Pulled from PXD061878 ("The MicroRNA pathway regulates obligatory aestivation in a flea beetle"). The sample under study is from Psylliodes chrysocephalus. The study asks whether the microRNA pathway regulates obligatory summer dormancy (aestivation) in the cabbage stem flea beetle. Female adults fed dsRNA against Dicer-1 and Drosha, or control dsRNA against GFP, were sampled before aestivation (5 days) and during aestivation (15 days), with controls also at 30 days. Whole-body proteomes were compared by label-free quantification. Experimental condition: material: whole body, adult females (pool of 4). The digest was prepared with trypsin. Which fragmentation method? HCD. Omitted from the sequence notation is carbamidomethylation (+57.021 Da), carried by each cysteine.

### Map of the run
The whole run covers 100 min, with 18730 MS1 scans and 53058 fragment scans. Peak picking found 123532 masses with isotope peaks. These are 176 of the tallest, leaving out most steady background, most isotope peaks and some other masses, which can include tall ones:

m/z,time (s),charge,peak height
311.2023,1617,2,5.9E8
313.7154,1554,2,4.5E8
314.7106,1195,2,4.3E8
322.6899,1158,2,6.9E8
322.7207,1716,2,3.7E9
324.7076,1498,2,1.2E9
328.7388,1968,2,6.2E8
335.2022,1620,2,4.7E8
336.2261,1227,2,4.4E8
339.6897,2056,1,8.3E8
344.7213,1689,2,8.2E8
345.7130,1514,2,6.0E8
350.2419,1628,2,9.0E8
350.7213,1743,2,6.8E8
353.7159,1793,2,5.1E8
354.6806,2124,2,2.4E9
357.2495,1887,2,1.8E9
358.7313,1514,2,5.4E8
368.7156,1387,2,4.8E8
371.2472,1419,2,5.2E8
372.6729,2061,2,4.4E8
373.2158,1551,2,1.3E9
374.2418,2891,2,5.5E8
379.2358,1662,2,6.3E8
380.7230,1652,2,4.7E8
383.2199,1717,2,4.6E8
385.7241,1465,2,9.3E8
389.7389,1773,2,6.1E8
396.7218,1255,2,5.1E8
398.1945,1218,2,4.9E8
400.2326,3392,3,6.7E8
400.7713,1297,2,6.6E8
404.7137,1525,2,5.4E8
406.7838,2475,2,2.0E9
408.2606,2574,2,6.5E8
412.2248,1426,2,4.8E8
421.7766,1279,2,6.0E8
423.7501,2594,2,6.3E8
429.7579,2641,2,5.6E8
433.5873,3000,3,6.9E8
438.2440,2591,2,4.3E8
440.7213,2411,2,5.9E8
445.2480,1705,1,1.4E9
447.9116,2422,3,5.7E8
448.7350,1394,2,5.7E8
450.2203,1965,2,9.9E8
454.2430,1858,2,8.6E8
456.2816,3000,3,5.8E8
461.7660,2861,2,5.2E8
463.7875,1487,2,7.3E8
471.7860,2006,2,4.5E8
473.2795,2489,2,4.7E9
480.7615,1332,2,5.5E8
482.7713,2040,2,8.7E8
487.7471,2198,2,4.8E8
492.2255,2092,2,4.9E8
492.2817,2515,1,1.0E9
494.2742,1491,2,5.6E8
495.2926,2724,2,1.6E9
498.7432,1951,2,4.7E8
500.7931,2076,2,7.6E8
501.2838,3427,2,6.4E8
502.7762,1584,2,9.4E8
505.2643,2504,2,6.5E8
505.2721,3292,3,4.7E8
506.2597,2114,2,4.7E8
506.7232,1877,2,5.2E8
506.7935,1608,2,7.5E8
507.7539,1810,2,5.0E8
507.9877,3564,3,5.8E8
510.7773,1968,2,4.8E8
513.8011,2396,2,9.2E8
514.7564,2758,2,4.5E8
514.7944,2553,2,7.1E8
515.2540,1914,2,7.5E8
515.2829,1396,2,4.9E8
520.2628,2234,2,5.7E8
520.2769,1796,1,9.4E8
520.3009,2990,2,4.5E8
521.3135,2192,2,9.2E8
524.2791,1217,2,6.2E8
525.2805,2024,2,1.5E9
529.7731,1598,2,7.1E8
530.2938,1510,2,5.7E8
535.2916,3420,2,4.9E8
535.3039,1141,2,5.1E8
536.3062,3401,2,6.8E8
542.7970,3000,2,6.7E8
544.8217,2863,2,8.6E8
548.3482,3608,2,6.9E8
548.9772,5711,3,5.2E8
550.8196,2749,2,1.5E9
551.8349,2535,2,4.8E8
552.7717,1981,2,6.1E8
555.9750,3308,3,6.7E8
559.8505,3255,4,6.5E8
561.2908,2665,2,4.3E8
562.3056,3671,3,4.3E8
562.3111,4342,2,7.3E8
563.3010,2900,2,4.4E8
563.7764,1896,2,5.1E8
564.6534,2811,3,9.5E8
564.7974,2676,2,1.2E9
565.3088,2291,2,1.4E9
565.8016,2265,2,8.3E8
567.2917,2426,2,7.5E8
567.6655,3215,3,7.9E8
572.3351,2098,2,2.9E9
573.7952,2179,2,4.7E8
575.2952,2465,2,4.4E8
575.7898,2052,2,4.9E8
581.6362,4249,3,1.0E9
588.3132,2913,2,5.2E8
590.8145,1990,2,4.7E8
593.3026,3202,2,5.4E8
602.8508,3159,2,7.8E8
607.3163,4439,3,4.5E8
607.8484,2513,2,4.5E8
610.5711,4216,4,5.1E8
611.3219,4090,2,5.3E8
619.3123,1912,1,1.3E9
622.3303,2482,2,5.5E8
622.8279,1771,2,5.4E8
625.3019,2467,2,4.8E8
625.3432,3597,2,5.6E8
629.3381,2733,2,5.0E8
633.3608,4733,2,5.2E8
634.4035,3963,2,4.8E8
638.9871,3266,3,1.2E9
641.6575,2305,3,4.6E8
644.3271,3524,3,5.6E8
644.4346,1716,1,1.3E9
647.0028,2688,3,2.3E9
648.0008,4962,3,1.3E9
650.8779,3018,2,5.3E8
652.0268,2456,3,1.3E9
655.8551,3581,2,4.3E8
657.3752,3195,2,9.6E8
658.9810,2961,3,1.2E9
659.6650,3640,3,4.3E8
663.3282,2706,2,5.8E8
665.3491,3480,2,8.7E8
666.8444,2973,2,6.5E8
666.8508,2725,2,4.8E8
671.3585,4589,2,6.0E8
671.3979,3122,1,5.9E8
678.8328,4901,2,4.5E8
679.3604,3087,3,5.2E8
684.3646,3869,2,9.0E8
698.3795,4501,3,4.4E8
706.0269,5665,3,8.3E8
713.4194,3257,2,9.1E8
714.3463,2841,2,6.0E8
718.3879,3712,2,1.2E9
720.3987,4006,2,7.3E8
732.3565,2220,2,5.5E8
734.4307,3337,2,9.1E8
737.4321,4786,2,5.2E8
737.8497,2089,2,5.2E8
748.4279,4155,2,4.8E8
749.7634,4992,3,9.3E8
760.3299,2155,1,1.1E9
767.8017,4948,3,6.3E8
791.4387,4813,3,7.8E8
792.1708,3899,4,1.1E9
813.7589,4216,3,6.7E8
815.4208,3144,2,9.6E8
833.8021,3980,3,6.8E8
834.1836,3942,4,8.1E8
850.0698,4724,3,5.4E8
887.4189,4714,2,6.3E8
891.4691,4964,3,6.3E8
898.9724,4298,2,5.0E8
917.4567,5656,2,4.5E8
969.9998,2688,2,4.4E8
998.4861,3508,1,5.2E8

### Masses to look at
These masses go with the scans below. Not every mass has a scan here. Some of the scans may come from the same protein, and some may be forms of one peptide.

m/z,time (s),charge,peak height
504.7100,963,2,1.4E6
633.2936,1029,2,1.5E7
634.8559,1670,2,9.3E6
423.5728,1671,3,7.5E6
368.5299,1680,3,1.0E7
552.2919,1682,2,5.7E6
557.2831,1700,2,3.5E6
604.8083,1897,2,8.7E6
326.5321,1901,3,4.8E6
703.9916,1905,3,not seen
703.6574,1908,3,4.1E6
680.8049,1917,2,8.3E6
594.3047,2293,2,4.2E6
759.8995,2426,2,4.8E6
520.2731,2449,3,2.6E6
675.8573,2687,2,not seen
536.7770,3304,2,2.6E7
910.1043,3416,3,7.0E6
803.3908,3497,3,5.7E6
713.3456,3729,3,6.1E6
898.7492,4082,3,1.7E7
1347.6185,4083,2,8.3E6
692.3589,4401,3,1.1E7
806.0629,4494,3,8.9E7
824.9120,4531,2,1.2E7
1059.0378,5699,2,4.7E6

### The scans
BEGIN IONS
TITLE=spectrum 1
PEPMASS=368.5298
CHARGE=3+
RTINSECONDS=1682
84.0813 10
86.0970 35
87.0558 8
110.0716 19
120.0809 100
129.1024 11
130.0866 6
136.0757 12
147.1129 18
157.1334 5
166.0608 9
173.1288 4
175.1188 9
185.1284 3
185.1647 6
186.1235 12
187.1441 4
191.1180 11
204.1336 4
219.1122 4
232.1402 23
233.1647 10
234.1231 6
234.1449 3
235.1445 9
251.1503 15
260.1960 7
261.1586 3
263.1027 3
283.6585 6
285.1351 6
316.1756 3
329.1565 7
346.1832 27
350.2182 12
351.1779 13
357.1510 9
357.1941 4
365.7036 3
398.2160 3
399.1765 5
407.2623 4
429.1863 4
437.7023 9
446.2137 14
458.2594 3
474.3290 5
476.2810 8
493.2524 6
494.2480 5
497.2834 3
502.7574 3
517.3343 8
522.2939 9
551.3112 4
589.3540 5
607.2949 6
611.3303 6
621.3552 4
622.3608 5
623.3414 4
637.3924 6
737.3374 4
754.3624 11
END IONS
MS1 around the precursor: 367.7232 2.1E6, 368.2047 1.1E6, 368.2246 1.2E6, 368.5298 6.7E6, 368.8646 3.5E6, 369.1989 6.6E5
Candidates, best first: {"VIHFNFNGR": "99%"}
Source protein: glutathione transferase (PSYICH_LOCUS2439, A0A9P0CD23)
Ions assigned: {"120.08": "immonium F", "86.10": "immonium L/I", "346.18": "y3", "232.14": "y2", "110.07": "immonium H", "251.15": "internal IH", "446.21": "y7 2+", "350.22": "b3", "754.36": "y6", "437.70": "y7-NH3 2+", "175.12": "y1", "87.06": "immonium N", "329.16": "y3-NH3", "611.33": "b5", "607.29": "y5", "493.25": "y4", "285.14": "internal HF", "185.16": "a2", "494.25": "y8-NH3 2+", "399.18": "internal HFN", "737.34": "y6-NH3", "502.76": "y8 2+", "497.28": "b4", "398.22": "internal IHF"}

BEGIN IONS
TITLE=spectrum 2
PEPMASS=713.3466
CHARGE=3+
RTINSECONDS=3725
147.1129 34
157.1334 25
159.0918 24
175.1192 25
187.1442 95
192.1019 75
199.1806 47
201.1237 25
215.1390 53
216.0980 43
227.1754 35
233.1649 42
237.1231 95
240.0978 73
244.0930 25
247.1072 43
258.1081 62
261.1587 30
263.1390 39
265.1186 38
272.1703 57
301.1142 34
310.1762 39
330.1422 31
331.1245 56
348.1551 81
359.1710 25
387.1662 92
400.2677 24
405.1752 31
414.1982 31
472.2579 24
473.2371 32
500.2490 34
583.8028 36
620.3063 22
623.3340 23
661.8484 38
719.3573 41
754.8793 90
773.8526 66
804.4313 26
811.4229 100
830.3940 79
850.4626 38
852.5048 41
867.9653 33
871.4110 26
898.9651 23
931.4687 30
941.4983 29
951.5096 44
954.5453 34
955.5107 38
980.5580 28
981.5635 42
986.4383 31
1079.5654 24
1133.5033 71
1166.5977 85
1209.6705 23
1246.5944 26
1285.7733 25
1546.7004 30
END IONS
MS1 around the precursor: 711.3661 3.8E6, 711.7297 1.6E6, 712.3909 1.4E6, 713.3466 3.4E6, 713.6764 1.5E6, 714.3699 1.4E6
Candidates, best first: {"YTTIIGDQLFDNHFYYK": "99%"}
Source protein: Uncharacterized protein (PSYICH_LOCUS10808, A0A9P0GJ84)
Ions assigned: {"237.12": "y3 2+", "348.16": "b3-H2O", "830.39": "y13 2+", "1133.50": "y8", "773.85": "y12 2+", "247.11": "b2-H2O", "310.18": "y2", "265.12": "b2", "147.11": "y1", "301.11": "internal GDQ", "473.24": "y3", "986.44": "y7", "414.20": "internal IGDQ", "1546.70": "y12", "1246.59": "y9", "871.41": "y6", "620.31": "y4"}

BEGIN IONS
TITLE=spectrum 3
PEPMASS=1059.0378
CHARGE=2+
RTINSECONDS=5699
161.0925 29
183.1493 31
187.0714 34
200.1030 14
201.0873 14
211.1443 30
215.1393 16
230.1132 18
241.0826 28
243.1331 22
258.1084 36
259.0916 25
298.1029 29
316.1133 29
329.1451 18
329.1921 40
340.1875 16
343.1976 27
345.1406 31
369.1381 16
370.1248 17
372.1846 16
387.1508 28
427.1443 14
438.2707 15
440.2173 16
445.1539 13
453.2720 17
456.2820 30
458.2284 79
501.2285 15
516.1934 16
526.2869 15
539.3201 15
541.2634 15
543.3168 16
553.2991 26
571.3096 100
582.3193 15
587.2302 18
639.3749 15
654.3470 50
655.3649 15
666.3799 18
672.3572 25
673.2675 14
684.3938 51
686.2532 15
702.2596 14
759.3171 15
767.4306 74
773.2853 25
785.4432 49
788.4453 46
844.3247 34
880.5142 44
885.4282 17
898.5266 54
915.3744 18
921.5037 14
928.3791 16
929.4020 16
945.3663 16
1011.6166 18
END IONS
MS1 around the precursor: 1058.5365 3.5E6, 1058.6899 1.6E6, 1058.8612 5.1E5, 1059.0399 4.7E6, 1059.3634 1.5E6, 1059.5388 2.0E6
Candidates, best first: none found

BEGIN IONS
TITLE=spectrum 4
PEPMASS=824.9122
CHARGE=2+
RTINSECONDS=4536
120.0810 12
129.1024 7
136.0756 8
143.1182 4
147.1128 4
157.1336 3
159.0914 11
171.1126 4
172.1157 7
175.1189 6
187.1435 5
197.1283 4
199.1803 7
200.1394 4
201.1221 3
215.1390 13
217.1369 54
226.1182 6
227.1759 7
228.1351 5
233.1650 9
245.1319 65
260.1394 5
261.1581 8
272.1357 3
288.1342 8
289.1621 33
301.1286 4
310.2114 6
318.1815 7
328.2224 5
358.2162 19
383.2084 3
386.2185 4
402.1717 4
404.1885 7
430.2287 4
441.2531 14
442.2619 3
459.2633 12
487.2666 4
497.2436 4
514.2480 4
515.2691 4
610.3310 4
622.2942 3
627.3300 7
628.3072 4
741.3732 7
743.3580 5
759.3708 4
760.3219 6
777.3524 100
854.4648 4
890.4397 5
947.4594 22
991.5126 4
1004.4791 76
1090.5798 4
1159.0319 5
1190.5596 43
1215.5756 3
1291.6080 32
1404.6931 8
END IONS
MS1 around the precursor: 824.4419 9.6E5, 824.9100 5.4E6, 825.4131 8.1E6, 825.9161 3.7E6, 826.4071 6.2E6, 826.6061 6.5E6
Candidates, best first: {"MLLTWGGIPFEDNR": "99%"}
Source protein: glutathione transferase (PSYICH_LOCUS2439, A0A9P0CD23)
Ions assigned: {"777.35": "y6", "1004.48": "y9", "245.13": "b2", "217.14": "a2", "1190.56": "y10", "289.16": "y2", "1291.61": "y11", "947.46": "y8", "358.22": "b3", "441.25": "b4-H2O", "215.14": "internal LT", "120.08": "immonium F", "459.26": "b4", "159.09": "immonium W", "288.13": "internal TW", "1404.69": "y12", "627.33": "b5-H2O", "227.18": "internal LL", "741.37": "b7-H2O", "199.18": "internal LL-CO", "404.19": "y3", "310.21": "internal LLT-H2O", "175.12": "y1", "760.32": "y6-NH3", "260.14": "internal TW-CO", "187.14": "internal LT-CO", "328.22": "internal LLT", "890.44": "y7", "228.14": "internal GGI", "197.13": "internal LT-H2O", "301.13": "internal WGG", "171.11": "internal GI", "854.46": "b8-H2O", "143.12": "internal GI-CO", "272.14": "y2-NH3"}

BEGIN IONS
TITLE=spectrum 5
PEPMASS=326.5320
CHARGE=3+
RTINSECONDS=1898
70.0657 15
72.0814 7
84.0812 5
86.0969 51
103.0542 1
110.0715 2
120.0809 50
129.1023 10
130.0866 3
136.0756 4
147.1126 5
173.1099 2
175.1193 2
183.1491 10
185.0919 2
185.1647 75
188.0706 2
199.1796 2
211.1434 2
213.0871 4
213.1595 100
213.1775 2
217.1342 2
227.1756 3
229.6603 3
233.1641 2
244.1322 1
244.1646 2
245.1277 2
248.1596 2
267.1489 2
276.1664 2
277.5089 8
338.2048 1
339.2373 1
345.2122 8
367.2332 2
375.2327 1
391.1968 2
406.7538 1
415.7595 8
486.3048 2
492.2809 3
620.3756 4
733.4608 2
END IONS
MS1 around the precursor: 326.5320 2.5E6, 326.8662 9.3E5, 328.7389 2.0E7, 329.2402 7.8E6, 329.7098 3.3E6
Candidates, best first: {"FPIKFPTK": "99%"}
Source protein: Uncharacterized protein (PSYICH_LOCUS10808, A0A9P0GJ84)
Ions assigned: {"86.10": "immonium L/I", "120.08": "immonium F", "70.07": "immonium P", "129.10": "y1-H2O", "415.76": "y7 2+", "277.51": "y7 3+", "345.21": "y3", "147.11": "y1", "84.08": "immonium K-NH3", "620.38": "y5", "130.09": "y1-NH3", "492.28": "y4", "217.13": "a2", "173.11": "y3 2+", "248.16": "y2", "245.13": "b2", "367.23": "y6 2+", "486.30": "b4", "733.46": "y6", "406.75": "y7-H2O 2+", "339.24": "internal PIK"}

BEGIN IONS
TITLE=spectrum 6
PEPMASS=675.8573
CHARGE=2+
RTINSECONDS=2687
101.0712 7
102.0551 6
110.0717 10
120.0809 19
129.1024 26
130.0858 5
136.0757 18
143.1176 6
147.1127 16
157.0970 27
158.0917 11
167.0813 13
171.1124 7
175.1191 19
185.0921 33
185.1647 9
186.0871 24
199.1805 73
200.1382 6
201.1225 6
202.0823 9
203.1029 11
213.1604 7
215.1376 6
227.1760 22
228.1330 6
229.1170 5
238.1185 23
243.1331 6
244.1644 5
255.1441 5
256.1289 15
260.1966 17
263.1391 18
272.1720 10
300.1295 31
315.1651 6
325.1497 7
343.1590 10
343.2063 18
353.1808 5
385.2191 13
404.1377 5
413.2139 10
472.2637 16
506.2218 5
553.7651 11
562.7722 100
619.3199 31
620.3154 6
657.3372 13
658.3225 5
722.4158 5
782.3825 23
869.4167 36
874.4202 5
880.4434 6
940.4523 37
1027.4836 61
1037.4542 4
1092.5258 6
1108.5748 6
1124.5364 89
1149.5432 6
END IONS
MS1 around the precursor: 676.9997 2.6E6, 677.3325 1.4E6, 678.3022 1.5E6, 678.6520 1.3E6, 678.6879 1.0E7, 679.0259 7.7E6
Candidates, best first: {"IIPSASYFEAPR": "99%"}
Source protein: L-type lectin-like domain-containing protein (PSYICH_LOCUS15110, A0A9P0D757)
Ions assigned: {"562.77": "y10 2+", "1124.54": "y10", "199.18": "a2", "1027.48": "y9", "940.45": "y8", "869.42": "y7", "185.09": "internal PS", "619.32": "y5", "157.10": "internal PS-CO", "782.38": "y6", "238.12": "internal PSA-H2O", "227.18": "b2", "175.12": "y1", "120.08": "immonium F", "136.08": "immonium Y", "343.21": "y3", "256.13": "internal PSA", "167.08": "internal PS-H2O", "158.09": "y1-NH3", "553.77": "y10-H2O 2+", "343.16": "internal PSAS", "272.17": "y2", "102.06": "immonium E", "506.22": "internal PSASY", "255.14": "y2-NH3"}

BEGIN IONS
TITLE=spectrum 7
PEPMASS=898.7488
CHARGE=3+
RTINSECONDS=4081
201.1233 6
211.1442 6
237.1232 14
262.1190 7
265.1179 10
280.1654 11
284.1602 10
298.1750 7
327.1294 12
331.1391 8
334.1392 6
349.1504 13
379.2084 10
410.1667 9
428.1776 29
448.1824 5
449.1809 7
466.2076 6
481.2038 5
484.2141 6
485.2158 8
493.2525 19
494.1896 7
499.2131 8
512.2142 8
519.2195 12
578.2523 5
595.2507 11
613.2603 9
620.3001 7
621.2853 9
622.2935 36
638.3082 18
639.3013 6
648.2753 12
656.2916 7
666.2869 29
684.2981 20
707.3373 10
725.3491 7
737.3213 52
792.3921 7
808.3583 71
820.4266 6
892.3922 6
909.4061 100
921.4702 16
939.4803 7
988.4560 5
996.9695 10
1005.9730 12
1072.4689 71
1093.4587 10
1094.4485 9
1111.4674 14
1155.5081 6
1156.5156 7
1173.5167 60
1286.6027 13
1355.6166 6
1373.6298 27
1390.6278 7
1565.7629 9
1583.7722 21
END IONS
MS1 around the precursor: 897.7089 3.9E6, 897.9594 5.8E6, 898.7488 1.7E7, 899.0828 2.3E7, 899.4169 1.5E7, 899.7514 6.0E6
Candidates, best first: {"GGFSYTAPDNTPISLTYTADENGFR": "99%"}
Source protein: Uncharacterized protein (PSYICH_LOCUS6057, A0A9P0CRV6)
Ions assigned: {"909.41": "y8", "1072.47": "y9", "808.36": "y7", "1173.52": "y10", "737.32": "y6", "622.29": "y5", "666.29": "b7-H2O", "428.18": "internal PDNT", "1373.63": "y12", "1583.77": "y14", "684.30": "b7", "493.25": "y4", "1111.47": "b11", "237.12": "internal YT-CO", "1286.60": "y11", "349.15": "b4", "327.13": "internal PDN", "1005.97": "y18 2+", "280.17": "internal PIS-H2O", "595.25": "b6-H2O", "379.21": "y3", "996.97": "y18-H2O 2+", "265.12": "internal YT", "1093.46": "b11-H2O", "1094.45": "b11-NH3", "613.26": "b6", "1565.76": "y14-H2O", "331.14": "b4-H2O", "512.21": "b5", "1390.63": "b14-H2O", "298.18": "internal PIS", "1156.52": "y10-H2O 13C", "262.12": "b3", "792.39": "y14 2+", "1355.62": "y12-H2O", "201.12": "internal IS", "211.14": "internal PI", "1155.51": "y10-H2O", "448.18": "internal ENGF", "578.25": "y10-H2O 2+"}

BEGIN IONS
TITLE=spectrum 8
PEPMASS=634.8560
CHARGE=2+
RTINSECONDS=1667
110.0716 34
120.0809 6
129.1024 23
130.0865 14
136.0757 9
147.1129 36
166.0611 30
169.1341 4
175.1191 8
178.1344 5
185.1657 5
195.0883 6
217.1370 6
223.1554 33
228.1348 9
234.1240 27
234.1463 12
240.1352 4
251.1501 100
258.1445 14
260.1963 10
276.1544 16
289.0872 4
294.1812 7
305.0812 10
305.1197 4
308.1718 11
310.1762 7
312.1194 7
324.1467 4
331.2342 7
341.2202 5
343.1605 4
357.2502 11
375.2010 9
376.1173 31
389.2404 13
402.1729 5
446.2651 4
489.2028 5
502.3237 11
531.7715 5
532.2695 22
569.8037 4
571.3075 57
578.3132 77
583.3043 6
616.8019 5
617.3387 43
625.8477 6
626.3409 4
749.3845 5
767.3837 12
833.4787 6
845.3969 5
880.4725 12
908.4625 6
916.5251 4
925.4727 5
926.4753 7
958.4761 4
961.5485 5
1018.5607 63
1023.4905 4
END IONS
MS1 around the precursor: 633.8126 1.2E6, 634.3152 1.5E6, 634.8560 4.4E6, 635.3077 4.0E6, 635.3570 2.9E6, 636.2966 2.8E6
Candidates, best first: {"LHGQMTVLLEK": "99%"}
Source protein: glutathione transferase (PSYICH_LOCUS2439, A0A9P0CD23)
Ions assigned: {"251.15": "b2", "578.31": "y10 2+", "1018.56": "y9", "147.11": "y1", "110.07": "immonium H", "223.16": "a2", "129.10": "y1-H2O", "276.15": "y2", "130.09": "y1-NH3", "258.14": "y2-H2O", "389.24": "y3", "767.38": "b7", "880.47": "b8", "502.32": "y4", "308.17": "b3", "195.09": "internal HG", "833.48": "y7", "625.85": "parent-H2O 2+", "569.80": "y10-NH3 2+", "626.34": "parent-NH3 2+"}

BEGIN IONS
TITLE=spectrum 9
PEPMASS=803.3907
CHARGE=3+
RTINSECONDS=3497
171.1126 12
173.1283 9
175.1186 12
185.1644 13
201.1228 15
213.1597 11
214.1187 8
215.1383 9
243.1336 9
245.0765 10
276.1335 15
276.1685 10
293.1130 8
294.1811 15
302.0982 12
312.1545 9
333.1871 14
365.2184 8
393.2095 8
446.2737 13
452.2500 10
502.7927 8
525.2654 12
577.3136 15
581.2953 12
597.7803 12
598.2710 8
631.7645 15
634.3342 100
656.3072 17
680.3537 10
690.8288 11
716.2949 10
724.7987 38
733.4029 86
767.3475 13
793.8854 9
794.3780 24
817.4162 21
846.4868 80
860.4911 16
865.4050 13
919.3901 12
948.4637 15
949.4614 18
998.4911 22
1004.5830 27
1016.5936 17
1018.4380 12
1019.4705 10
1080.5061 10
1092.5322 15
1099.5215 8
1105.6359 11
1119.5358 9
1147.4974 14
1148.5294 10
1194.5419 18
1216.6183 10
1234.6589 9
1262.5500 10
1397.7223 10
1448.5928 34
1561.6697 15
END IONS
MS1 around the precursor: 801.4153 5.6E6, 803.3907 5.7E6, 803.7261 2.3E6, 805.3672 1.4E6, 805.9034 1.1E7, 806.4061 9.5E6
Candidates, best first: {"FQEDRNEVEDEGIIVGMIGTR selected as M+1": "99%"}
Source protein: Uncharacterized protein (PSYICH_LOCUS10808, A0A9P0GJ84)
Ions assigned: {"634.33": "y6", "733.40": "y7", "846.49": "y8", "724.80": "b12 2+", "1448.59": "b12", "1016.59": "y10", "276.13": "b2", "631.76": "b10 2+", "577.31": "y5", "1561.67": "b13", "333.19": "y3", "1147.50": "b9", "185.16": "internal IV-CO", "446.27": "y4", "919.39": "b7", "175.12": "y1", "302.10": "internal DEG", "171.11": "internal GI", "213.16": "internal IV", "245.08": "internal ED", "716.29": "b12-NH3 2+", "276.17": "y2"}

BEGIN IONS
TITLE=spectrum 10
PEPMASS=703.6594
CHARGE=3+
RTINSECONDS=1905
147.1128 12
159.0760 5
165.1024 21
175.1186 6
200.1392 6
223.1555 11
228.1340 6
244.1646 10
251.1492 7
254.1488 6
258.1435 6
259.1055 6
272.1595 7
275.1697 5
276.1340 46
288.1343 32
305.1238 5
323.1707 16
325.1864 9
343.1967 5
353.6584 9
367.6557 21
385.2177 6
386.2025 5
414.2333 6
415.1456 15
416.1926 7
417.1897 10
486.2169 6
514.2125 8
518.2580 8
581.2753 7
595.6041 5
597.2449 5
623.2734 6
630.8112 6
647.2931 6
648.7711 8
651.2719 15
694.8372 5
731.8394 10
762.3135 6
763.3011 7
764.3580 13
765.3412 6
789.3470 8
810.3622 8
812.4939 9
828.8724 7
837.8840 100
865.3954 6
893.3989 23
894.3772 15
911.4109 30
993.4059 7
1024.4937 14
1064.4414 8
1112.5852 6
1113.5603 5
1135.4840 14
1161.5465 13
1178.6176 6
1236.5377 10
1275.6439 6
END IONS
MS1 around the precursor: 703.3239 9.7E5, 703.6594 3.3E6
Candidates, best first: {"GTFQPDSDVHITYEDQQK selected as M+1": "99%"}
Source protein: Prefoldin subunit 4 (PSYICH_LOCUS14899, A0A9P0GFW0)
Ions assigned: {"837.88": "y14 2+", "276.13": "internal FQ", "288.13": "b3-H2O", "911.41": "y7", "893.40": "y7-H2O", "894.38": "y7-NH3", "415.15": "internal PDSD", "651.27": "internal PDSDVH", "1024.49": "y8", "1161.55": "y9", "147.11": "y1", "223.16": "internal HI-CO", "731.84": "y12 2+", "810.36": "y6", "518.26": "y4", "789.35": "y13 2+", "514.21": "internal PDSDV", "581.28": "y9 2+", "828.87": "y14-H2O 2+", "416.19": "b4-H2O", "251.15": "internal HI", "630.81": "y10 2+", "258.14": "y2-NH3", "385.22": "y3-H2O", "647.29": "y5", "159.08": "b2", "275.17": "y2", "386.20": "y3-NH3"}

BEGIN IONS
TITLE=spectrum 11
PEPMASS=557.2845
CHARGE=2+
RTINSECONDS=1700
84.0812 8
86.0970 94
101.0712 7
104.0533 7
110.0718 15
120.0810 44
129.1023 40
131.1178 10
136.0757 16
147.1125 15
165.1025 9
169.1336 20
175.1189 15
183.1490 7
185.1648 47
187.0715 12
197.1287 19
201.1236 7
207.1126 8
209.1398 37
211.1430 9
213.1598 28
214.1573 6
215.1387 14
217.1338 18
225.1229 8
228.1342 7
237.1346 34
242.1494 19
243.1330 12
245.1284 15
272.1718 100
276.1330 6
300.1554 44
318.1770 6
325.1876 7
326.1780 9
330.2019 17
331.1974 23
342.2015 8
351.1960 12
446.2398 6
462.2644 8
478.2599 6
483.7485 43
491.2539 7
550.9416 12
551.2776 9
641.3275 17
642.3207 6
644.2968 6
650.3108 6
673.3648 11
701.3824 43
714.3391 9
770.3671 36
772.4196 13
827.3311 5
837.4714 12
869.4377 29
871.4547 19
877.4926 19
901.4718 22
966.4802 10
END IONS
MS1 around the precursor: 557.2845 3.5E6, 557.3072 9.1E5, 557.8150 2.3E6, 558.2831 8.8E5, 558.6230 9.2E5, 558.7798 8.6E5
Candidates, best first: {"FPVEYTTTR": "99%"}
Source protein: Signal peptidase complex subunit 3 (PSYICH_LOCUS14844, A0A9P0D3M7)
Ions assigned: {"120.08": "immonium F", "483.75": "y8 2+", "770.37": "y6", "869.44": "y7", "217.13": "a2", "641.33": "y5", "136.08": "immonium Y", "175.12": "y1", "245.13": "b2", "966.48": "y8", "478.26": "y4"}

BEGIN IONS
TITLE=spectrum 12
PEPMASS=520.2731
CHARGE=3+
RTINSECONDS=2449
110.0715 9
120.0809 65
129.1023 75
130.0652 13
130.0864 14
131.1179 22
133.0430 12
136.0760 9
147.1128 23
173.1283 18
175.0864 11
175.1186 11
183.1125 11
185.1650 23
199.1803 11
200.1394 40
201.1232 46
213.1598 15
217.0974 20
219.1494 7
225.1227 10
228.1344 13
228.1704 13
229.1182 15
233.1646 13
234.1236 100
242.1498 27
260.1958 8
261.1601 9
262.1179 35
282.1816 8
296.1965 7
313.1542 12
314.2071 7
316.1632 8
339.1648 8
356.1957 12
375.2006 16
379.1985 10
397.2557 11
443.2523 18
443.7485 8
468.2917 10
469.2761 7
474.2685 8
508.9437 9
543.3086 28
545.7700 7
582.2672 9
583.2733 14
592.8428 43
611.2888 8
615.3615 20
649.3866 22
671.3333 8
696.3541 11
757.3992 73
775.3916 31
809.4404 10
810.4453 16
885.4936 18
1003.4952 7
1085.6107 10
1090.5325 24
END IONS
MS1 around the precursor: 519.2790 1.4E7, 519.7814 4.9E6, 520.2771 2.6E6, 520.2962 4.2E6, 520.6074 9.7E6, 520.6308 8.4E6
Candidates, best first: {"LQNISDICFAHIK": "99%"}
Source protein: Uncharacterized protein (PSYICH_LOCUS10808, A0A9P0GJ84)
Ions assigned: {"129.10": "y1-H2O", "120.08": "immonium F", "775.39": "y6", "242.15": "b2", "1090.53": "y9", "147.11": "y1", "615.36": "y5", "130.09": "y1-NH3", "133.04": "immonium C(cam)", "356.20": "b3", "397.26": "y3", "468.29": "y4", "225.12": "b2-NH3", "110.07": "immonium H", "339.16": "b3-NH3", "260.20": "y2", "671.33": "b6", "545.77": "y9 2+", "469.28": "b4", "1003.50": "y8"}

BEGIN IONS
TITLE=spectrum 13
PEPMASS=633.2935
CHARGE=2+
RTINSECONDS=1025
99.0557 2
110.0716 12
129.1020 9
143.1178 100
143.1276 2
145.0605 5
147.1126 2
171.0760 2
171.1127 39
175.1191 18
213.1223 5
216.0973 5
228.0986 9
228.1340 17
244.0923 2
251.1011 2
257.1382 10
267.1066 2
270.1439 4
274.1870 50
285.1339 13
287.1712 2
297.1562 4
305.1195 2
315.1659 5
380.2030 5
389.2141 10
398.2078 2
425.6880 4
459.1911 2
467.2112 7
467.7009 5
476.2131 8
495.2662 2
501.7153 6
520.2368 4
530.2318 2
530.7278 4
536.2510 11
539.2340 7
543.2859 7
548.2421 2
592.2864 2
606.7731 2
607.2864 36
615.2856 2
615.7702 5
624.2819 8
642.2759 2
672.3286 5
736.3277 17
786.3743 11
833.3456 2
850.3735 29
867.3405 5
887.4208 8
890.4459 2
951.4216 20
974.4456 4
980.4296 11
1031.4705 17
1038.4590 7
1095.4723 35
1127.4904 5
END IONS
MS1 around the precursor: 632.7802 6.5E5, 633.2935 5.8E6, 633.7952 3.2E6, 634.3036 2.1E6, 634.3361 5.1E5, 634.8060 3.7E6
Candidates, best first: {"GIGSTNEAM(ox)DVR": "99%"}
Source protein: Uncharacterized protein (PSYICH_LOCUS6057, A0A9P0CRV6)
Ions assigned: {"143.12": "a2", "274.19": "y2", "171.11": "b2", "607.29": "y5", "1095.47": "y10", "850.37": "y7", "951.42": "y8", "175.12": "y1", "736.33": "y6", "1031.47": "y10-CH4SO", "228.13": "b3", "536.25": "y4", "786.37": "y7-CH4SO", "389.21": "y3", "476.21": "y8 2+", "624.28": "parent-H2O 2+", "887.42": "y8-CH4SO", "467.21": "y8-H2O 2+", "1038.46": "y9", "543.29": "y5-CH4SO", "539.23": "y10-H2O 2+", "145.06": "internal GS", "216.10": "internal TN", "672.33": "y6-CH4SO", "315.17": "b4", "467.70": "y8-NH3 2+", "425.69": "y7 2+", "297.16": "b4-H2O", "398.21": "b5-H2O", "287.17": "a4", "548.24": "y10 2+", "833.35": "y7-NH3", "244.09": "internal NE", "642.28": "b7-NH3"}

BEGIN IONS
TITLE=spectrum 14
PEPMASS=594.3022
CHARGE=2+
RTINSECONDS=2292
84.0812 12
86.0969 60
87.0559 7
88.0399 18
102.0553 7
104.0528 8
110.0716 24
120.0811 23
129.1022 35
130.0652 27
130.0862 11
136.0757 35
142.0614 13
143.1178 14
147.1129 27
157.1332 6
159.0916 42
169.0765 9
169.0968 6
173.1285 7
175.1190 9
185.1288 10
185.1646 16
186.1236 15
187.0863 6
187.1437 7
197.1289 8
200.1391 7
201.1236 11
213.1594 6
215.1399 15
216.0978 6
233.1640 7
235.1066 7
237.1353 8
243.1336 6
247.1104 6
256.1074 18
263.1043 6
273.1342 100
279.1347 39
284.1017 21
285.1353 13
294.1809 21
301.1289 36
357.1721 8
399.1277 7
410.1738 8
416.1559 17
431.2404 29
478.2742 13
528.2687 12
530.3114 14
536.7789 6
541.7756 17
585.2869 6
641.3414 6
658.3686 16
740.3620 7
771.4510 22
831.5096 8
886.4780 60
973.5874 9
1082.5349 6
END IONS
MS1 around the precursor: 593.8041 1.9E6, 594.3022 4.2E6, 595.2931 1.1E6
Candidates, best first: {"NWDIQVHFK selected as M+1": "99%"}
Source protein: L-type lectin-like domain-containing protein (PSYICH_LOCUS15110, A0A9P0D757)
Ions assigned: {"273.13": "a2", "86.10": "immonium L/I", "886.48": "y7", "159.09": "immonium W", "301.13": "b2", "129.10": "y1-H2O", "431.24": "y3", "147.11": "y1", "110.07": "immonium H", "120.08": "immonium F", "771.45": "y6", "294.18": "y2", "284.10": "b2-NH3", "88.04": "immonium D", "416.16": "b3", "658.37": "y5", "530.31": "y4", "285.14": "internal HF", "478.27": "internal IQVH", "84.08": "immonium K-NH3", "528.27": "y8-NH3 2+", "130.09": "y1-NH3", "237.14": "internal VH", "87.06": "a1", "399.13": "b3-NH3", "585.29": "parent-NH3 2+", "641.34": "y5-NH3", "536.78": "y8 2+"}

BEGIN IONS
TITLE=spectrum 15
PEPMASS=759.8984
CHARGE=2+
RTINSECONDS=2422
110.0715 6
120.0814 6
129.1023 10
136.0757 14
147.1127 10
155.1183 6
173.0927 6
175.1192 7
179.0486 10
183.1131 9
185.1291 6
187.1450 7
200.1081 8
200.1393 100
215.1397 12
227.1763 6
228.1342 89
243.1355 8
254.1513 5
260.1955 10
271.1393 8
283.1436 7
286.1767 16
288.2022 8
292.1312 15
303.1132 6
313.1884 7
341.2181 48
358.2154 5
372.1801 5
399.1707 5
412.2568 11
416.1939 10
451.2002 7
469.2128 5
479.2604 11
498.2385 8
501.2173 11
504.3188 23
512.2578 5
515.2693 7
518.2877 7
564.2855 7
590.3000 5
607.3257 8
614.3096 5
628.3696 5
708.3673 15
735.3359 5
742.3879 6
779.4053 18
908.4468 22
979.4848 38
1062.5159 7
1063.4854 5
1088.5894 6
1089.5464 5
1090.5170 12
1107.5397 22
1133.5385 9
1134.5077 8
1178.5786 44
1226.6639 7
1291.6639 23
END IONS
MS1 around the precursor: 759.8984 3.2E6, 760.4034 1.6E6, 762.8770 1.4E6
Candidates, best first: {"NILAQAEATQNFAK": "99%"}
Source protein: Uncharacterized protein (PSYICH_LOCUS4363, A0A9P0GA62)
Ions assigned: {"200.14": "a2", "228.13": "b2", "341.22": "b3", "1178.58": "y11", "979.48": "y9", "1291.66": "y12", "1107.54": "y10", "908.45": "y8", "779.41": "y7", "708.37": "y6", "1090.52": "y10-NH3", "412.26": "b4", "479.26": "y4", "129.10": "y1-H2O", "147.11": "y1", "271.14": "internal AQA", "607.33": "y5", "313.19": "internal LAQ", "173.09": "internal AT", "185.13": "internal LA", "227.18": "internal IL", "120.08": "immonium F"}

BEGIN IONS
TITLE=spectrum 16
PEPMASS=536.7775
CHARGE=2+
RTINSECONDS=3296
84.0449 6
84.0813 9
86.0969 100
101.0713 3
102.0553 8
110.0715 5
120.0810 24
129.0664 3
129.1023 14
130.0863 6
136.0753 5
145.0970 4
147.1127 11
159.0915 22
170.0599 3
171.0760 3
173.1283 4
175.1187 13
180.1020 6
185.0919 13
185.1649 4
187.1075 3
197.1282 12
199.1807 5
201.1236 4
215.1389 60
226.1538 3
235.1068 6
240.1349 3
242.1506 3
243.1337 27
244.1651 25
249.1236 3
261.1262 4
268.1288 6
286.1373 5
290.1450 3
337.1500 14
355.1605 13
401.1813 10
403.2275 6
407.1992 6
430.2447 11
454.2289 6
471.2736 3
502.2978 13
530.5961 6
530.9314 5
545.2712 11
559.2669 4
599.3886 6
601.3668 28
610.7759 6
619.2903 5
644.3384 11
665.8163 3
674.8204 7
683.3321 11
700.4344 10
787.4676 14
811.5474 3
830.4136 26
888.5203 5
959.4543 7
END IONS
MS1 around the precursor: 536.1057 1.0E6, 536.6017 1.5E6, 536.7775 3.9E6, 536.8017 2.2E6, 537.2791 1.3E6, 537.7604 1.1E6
Candidates, best first: {"IEWVDWPK": "99%"}
Source protein: glutathione transferase (PSYICH_LOCUS2439, A0A9P0CD23)
Ions assigned: {"86.10": "immonium L/I", "215.14": "a2", "243.13": "b2", "830.41": "y6", "244.17": "y2", "159.09": "immonium W", "129.10": "y1-H2O", "147.11": "y1", "644.34": "y5", "545.27": "y4", "430.24": "y3", "401.18": "internal WVD", "84.08": "immonium K-NH3", "102.06": "immonium E", "959.45": "y7", "407.20": "y6-NH3 2+", "84.04": "immonium E-H2O", "130.09": "y1-NH3", "226.15": "y2-H2O"}

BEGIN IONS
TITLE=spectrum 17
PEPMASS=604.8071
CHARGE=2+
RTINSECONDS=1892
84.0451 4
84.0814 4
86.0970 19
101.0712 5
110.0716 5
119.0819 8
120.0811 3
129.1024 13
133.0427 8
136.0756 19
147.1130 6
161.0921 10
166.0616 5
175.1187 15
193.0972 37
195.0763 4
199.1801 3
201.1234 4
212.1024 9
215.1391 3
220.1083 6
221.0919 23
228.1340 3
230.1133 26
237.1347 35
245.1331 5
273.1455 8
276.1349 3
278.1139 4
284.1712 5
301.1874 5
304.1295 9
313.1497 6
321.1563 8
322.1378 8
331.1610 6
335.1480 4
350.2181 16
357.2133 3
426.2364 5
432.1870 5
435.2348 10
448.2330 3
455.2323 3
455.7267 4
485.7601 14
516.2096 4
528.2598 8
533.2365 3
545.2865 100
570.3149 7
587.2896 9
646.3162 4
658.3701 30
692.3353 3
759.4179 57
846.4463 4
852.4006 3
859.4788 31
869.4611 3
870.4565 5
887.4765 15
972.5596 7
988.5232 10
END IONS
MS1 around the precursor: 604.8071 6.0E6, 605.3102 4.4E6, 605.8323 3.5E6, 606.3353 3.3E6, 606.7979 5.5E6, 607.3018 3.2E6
Candidates, best first: {"GYTQTLPLCR": "99%"}
Source protein: glutathione transferase (PSYICH_LOCUS2439, A0A9P0CD23)
Ions assigned: {"545.29": "y4", "759.42": "y6", "193.10": "a2", "658.37": "y5", "230.11": "internal TQ", "221.09": "b2", "136.08": "immonium Y", "86.10": "immonium L/I", "887.48": "y7", "175.12": "y1", "485.76": "y8-H2O 2+", "435.23": "y7-H2O 2+", "988.52": "y8", "212.10": "internal TQ-H2O", "304.13": "b3-H2O", "322.14": "b3", "133.04": "immonium C(cam)", "528.26": "y4-NH3", "331.16": "internal TQT", "313.15": "internal TQT-H2O", "870.46": "y7-NH3", "101.07": "immonium Q", "432.19": "b4-H2O", "646.32": "b6-H2O", "335.15": "y2", "84.05": "immonium Q-NH3", "448.23": "y3", "869.46": "y7-H2O", "533.24": "b5-H2O", "215.14": "internal TL"}

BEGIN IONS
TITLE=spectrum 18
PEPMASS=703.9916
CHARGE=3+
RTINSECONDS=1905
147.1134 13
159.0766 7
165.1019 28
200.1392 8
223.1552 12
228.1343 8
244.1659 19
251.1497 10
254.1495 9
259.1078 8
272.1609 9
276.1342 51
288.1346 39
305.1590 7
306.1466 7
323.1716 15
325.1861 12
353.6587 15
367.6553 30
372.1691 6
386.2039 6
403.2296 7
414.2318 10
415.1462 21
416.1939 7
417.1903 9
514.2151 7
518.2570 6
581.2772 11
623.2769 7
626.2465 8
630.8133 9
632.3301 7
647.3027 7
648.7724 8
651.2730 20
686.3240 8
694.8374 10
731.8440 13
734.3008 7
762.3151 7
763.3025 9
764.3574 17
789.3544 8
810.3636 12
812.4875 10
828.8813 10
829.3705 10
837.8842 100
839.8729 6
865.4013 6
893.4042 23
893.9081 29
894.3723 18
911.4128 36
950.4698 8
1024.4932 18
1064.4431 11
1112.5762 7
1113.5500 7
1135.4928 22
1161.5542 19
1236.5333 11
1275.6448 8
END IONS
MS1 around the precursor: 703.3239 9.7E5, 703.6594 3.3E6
Candidates, best first: {"GTFQPDSDVHITYEDQQK selected as M+2": "99%"}
Source protein: Prefoldin subunit 4 (PSYICH_LOCUS14899, A0A9P0GFW0)
Ions assigned: {"837.88": "y14 2+", "276.13": "internal FQ", "288.13": "b3-H2O", "911.41": "y7", "893.40": "y7-H2O", "415.15": "internal PDSD", "651.27": "internal PDSDVH", "1161.55": "y9", "1024.49": "y8", "147.11": "y1", "731.84": "y12 2+", "810.36": "y6", "223.16": "internal HI-CO", "581.28": "y9 2+", "828.88": "y14-H2O 2+", "829.37": "y14-NH3 2+", "251.15": "internal HI", "630.81": "y10 2+", "789.35": "y13 2+", "159.08": "b2", "514.22": "internal PDSDV", "416.19": "b4-H2O", "647.30": "y5", "403.23": "y3", "306.15": "b3", "518.26": "y4", "386.20": "y3-NH3"}

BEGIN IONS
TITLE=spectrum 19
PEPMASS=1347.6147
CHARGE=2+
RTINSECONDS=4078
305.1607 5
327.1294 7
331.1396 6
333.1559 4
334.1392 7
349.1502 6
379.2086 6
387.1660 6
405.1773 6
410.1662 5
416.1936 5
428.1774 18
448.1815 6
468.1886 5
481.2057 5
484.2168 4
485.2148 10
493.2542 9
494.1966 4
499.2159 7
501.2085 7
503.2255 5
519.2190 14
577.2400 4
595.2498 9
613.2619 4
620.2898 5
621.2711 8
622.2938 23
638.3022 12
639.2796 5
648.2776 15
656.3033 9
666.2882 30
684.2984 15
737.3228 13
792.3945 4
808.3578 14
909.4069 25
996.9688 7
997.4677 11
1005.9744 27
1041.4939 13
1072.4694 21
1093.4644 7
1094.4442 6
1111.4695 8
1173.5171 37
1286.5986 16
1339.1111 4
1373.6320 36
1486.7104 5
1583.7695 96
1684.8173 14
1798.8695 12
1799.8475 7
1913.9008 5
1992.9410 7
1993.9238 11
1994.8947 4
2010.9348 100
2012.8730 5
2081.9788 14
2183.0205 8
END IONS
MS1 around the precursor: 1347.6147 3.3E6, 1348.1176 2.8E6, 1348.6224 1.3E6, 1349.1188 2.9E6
Same neutral mass as scan 7, at another charge and at about the same time. Shared peaks include that scan's y8, y9, y10, y11, y12, y14, y14 2+ and y18 2+.
Candidates, best first: {"GGFSYTAPDNTPISLTYTADENGFR": "99%"}
Source protein: Uncharacterized protein (PSYICH_LOCUS6057, A0A9P0CRV6)
Ions assigned: {"2010.93": "y18", "1583.77": "y14", "1173.52": "y10", "1373.63": "y12", "666.29": "b7-H2O", "1005.97": "y18 2+", "909.41": "y8", "622.29": "y5", "1072.47": "y9", "428.18": "internal PDNT", "1286.60": "y11", "684.30": "b7", "2081.98": "y19", "808.36": "y7", "1684.82": "y15", "1041.49": "y19 2+", "737.32": "y6", "1798.87": "y16", "1993.92": "y18-NH3", "997.47": "y18-NH3 2+", "493.25": "y4", "656.30": "a7", "595.25": "b6-H2O", "2183.02": "y20", "1111.47": "b11", "327.13": "internal PDN", "996.97": "y18-H2O 2+", "1093.46": "b11-H2O", "499.22": "internal FSYT", "1992.94": "y18-H2O", "349.15": "b4", "379.21": "y3", "1094.44": "b11-NH3", "331.14": "b4-H2O", "448.18": "internal ENGF", "1486.71": "y13", "305.16": "y2-NH3", "1913.90": "y17", "613.26": "b6", "792.39": "y14 2+", "1339.11": "parent-NH3 2+"}

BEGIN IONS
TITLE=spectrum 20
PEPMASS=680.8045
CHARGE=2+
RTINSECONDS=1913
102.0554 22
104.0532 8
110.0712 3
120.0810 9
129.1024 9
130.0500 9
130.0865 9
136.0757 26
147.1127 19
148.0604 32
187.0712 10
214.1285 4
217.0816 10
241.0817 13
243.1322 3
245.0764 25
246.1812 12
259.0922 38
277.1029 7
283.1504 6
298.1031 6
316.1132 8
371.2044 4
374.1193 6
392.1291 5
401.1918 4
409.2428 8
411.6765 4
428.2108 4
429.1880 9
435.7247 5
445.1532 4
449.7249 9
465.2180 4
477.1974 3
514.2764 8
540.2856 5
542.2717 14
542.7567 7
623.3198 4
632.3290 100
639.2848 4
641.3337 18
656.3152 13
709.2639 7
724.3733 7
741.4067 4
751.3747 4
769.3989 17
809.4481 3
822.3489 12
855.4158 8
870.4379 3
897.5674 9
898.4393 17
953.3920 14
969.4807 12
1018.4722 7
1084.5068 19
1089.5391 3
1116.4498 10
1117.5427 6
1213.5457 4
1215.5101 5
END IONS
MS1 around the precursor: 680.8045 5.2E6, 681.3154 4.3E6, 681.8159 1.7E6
Candidates, best first: {"FGSHINLEADEE": "99%"}
Source protein: Prefoldin subunit 4 (PSYICH_LOCUS14899, A0A9P0GFW0)
Ions assigned: {"259.09": "y2-H2O", "148.06": "y1", "102.06": "immonium E", "1084.51": "b10", "898.44": "b8", "769.40": "b7", "542.27": "b5", "656.32": "b6", "969.48": "b9", "120.08": "immonium F", "449.72": "b8 2+", "130.05": "y1-H2O", "429.19": "b4", "316.11": "internal EAD", "514.28": "a5", "542.76": "b10 2+", "277.10": "y2", "374.12": "y3-H2O", "298.10": "internal EAD-H2O", "392.13": "y3", "1213.55": "b11", "741.41": "a7", "428.21": "internal NLEA", "639.28": "b6-NH3", "401.19": "a4", "445.15": "y4-H2O", "110.07": "immonium H"}

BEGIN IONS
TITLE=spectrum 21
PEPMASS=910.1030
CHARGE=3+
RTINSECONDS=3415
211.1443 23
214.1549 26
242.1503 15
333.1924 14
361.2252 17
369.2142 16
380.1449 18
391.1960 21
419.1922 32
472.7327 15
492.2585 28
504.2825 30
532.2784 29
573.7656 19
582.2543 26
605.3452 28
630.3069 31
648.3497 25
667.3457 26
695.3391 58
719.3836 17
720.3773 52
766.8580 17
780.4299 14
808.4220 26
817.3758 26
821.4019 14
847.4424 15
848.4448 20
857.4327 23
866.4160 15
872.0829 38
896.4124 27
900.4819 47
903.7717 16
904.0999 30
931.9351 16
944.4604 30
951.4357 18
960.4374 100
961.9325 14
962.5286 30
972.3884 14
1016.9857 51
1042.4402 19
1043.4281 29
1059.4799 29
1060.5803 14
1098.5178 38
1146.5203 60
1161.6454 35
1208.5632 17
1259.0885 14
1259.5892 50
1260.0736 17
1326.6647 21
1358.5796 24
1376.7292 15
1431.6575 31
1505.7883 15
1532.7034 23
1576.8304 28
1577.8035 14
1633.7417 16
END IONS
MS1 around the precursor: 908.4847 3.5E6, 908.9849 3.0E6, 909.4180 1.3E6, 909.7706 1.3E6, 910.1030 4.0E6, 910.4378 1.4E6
Candidates, best first: {"LPTGYYIGASATTGDLSDSHDIMSVR selected as M+1": "99%"}
Source protein: L-type lectin-like domain-containing protein (PSYICH_LOCUS15110, A0A9P0D757)
Ions assigned: {"960.44": "y19 2+", "1146.52": "y10", "695.34": "b6", "720.38": "y6", "1016.99": "y20 2+", "1259.59": "y11", "1098.52": "y21 2+", "419.19": "internal PTGY", "630.31": "y11 2+", "1431.66": "y13", "504.28": "a5", "904.10": "parent-NH3 3+", "944.46": "y8", "532.28": "b5", "1059.48": "y9", "492.26": "y4", "605.35": "y5", "896.41": "y17 2+", "817.38": "y15 2+", "667.35": "a6", "582.25": "internal PTGYY", "808.42": "b7", "211.14": "b2", "857.43": "y7", "1532.70": "y14", "848.44": "b8-H2O 13C", "573.77": "y10 2+", "951.44": "y19-H2O 2+", "766.86": "y14 2+", "361.23": "y3", "1208.56": "y23 2+", "1633.74": "y15", "931.94": "y18 2+", "903.77": "parent-H2O 3+", "369.21": "b4", "472.73": "y8 2+", "847.44": "b8-H2O", "242.15": "internal IGA", "1259.09": "y24 2+", "780.43": "a7"}

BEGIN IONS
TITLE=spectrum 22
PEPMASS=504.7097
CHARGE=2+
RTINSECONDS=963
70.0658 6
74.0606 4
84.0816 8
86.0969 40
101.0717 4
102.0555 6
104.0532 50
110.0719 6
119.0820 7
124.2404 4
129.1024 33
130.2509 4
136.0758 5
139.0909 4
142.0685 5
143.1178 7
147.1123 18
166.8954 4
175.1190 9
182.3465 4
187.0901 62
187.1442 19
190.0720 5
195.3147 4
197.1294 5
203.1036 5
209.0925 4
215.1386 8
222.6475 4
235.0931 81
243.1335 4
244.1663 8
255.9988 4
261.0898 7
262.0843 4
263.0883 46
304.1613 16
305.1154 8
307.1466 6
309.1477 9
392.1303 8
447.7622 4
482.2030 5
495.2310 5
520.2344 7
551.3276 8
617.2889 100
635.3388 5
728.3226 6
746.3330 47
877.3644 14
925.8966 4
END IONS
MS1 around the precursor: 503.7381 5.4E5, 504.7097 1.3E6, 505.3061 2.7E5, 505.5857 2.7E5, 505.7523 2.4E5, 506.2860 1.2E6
Candidates, best first: {"MMEPSEER": "99%"}
Source protein: glutathione transferase (PSYICH_LOCUS2439, A0A9P0CD23)
Ions assigned: {"617.29": "y5", "235.09": "a2", "104.05": "immonium M", "746.33": "y6", "263.09": "b2", "304.16": "y2", "877.36": "y7", "309.15": "y5 2+", "175.12": "y1", "392.13": "b3", "520.23": "y4", "261.09": "internal ME", "728.32": "y6-H2O", "102.06": "immonium E", "70.07": "immonium P"}

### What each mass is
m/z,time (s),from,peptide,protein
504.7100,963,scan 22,MMEPSEER,glutathione transferase (A0A9P0CD23)
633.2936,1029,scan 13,GIGSTNEAM(ox)DVR,Uncharacterized protein (A0A9P0CRV6)
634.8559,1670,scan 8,LHGQMTVLLEK,glutathione transferase (A0A9P0CD23)
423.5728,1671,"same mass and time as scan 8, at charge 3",LHGQMTVLLEK,glutathione transferase (A0A9P0CD23)
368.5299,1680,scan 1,VIHFNFNGR,glutathione transferase (A0A9P0CD23)
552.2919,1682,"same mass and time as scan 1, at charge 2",VIHFNFNGR,glutathione transferase (A0A9P0CD23)
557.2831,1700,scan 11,FPVEYTTTR,Signal peptidase complex subunit 3 (A0A9P0D3M7)
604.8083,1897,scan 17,GYTQTLPLCR,glutathione transferase (A0A9P0CD23)
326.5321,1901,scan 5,FPIKFPTK,Uncharacterized protein (A0A9P0GJ84)
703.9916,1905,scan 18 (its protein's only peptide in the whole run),GTFQPDSDVHITYEDQQK selected as M+2,Prefoldin subunit 4 (A0A9P0GFW0) (rests on one peptide)
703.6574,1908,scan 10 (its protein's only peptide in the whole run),GTFQPDSDVHITYEDQQK selected as M+1,Prefoldin subunit 4 (A0A9P0GFW0) (rests on one peptide)
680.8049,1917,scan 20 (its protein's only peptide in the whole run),FGSHINLEADEE,Prefoldin subunit 4 (A0A9P0GFW0) (rests on one peptide)
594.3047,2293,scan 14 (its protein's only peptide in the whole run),NWDIQVHFK selected as M+1,L-type lectin-like domain-containing protein (A0A9P0D757) (rests on one peptide)
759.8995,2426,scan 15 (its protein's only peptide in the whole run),NILAQAEATQNFAK,Uncharacterized protein (A0A9P0GA62) (rests on one peptide)
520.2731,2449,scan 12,LQNISDICFAHIK,Uncharacterized protein (A0A9P0GJ84)
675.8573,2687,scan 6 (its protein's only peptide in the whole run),IIPSASYFEAPR,L-type lectin-like domain-containing protein (A0A9P0D757) (rests on one peptide)
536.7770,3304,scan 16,IEWVDWPK,glutathione transferase (A0A9P0CD23)
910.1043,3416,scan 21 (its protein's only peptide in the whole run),LPTGYYIGASATTGDLSDSHDIMSVR selected as M+1,L-type lectin-like domain-containing protein (A0A9P0D757) (rests on one peptide)
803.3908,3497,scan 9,FQEDRNEVEDEGIIVGMIGTR selected as M+1,Uncharacterized protein (A0A9P0GJ84)
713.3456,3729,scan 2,YTTIIGDQLFDNHFYYK,Uncharacterized protein (A0A9P0GJ84)
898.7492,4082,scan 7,GGFSYTAPDNTPISLTYTADENGFR,Uncharacterized protein (A0A9P0CRV6)
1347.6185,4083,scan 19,GGFSYTAPDNTPISLTYTADENGFR,Uncharacterized protein (A0A9P0CRV6)
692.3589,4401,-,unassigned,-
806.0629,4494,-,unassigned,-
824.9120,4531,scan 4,MLLTWGGIPFEDNR,glutathione transferase (A0A9P0CD23)
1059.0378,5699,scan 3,unassigned,-

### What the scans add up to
- Scans 1, 4, 8, 16, 17 and 22: 6 peptides of glutathione transferase (PSYICH_LOCUS2439, A0A9P0CD23). These scans cover residues 7-15, 21-42, 61-70, 107-114 and 122-132 of its 181 residues.
- Scans 2, 5, 9 and 12: 4 peptides of Uncharacterized protein (PSYICH_LOCUS10808, A0A9P0GJ84). These scans cover residues 43-50, 191-211, 274-290 and 351-363 of its 892 residues.
- Scans 6, 14 and 21: 3 peptides of L-type lectin-like domain-containing protein (PSYICH_LOCUS15110, A0A9P0D757). These scans cover residues 87-95, 223-248 and 267-278 of its 371 residues.
- Scans 7, 13 and 19: 2 peptides of Uncharacterized protein (PSYICH_LOCUS6057, A0A9P0CRV6). These scans cover residues 65-101 of its 135 residues.
- Scans 10, 18 and 20: 2 peptides of Prefoldin subunit 4 (PSYICH_LOCUS14899, A0A9P0GFW0). These scans cover residues 7-24 and 124-135 of its 135 residues.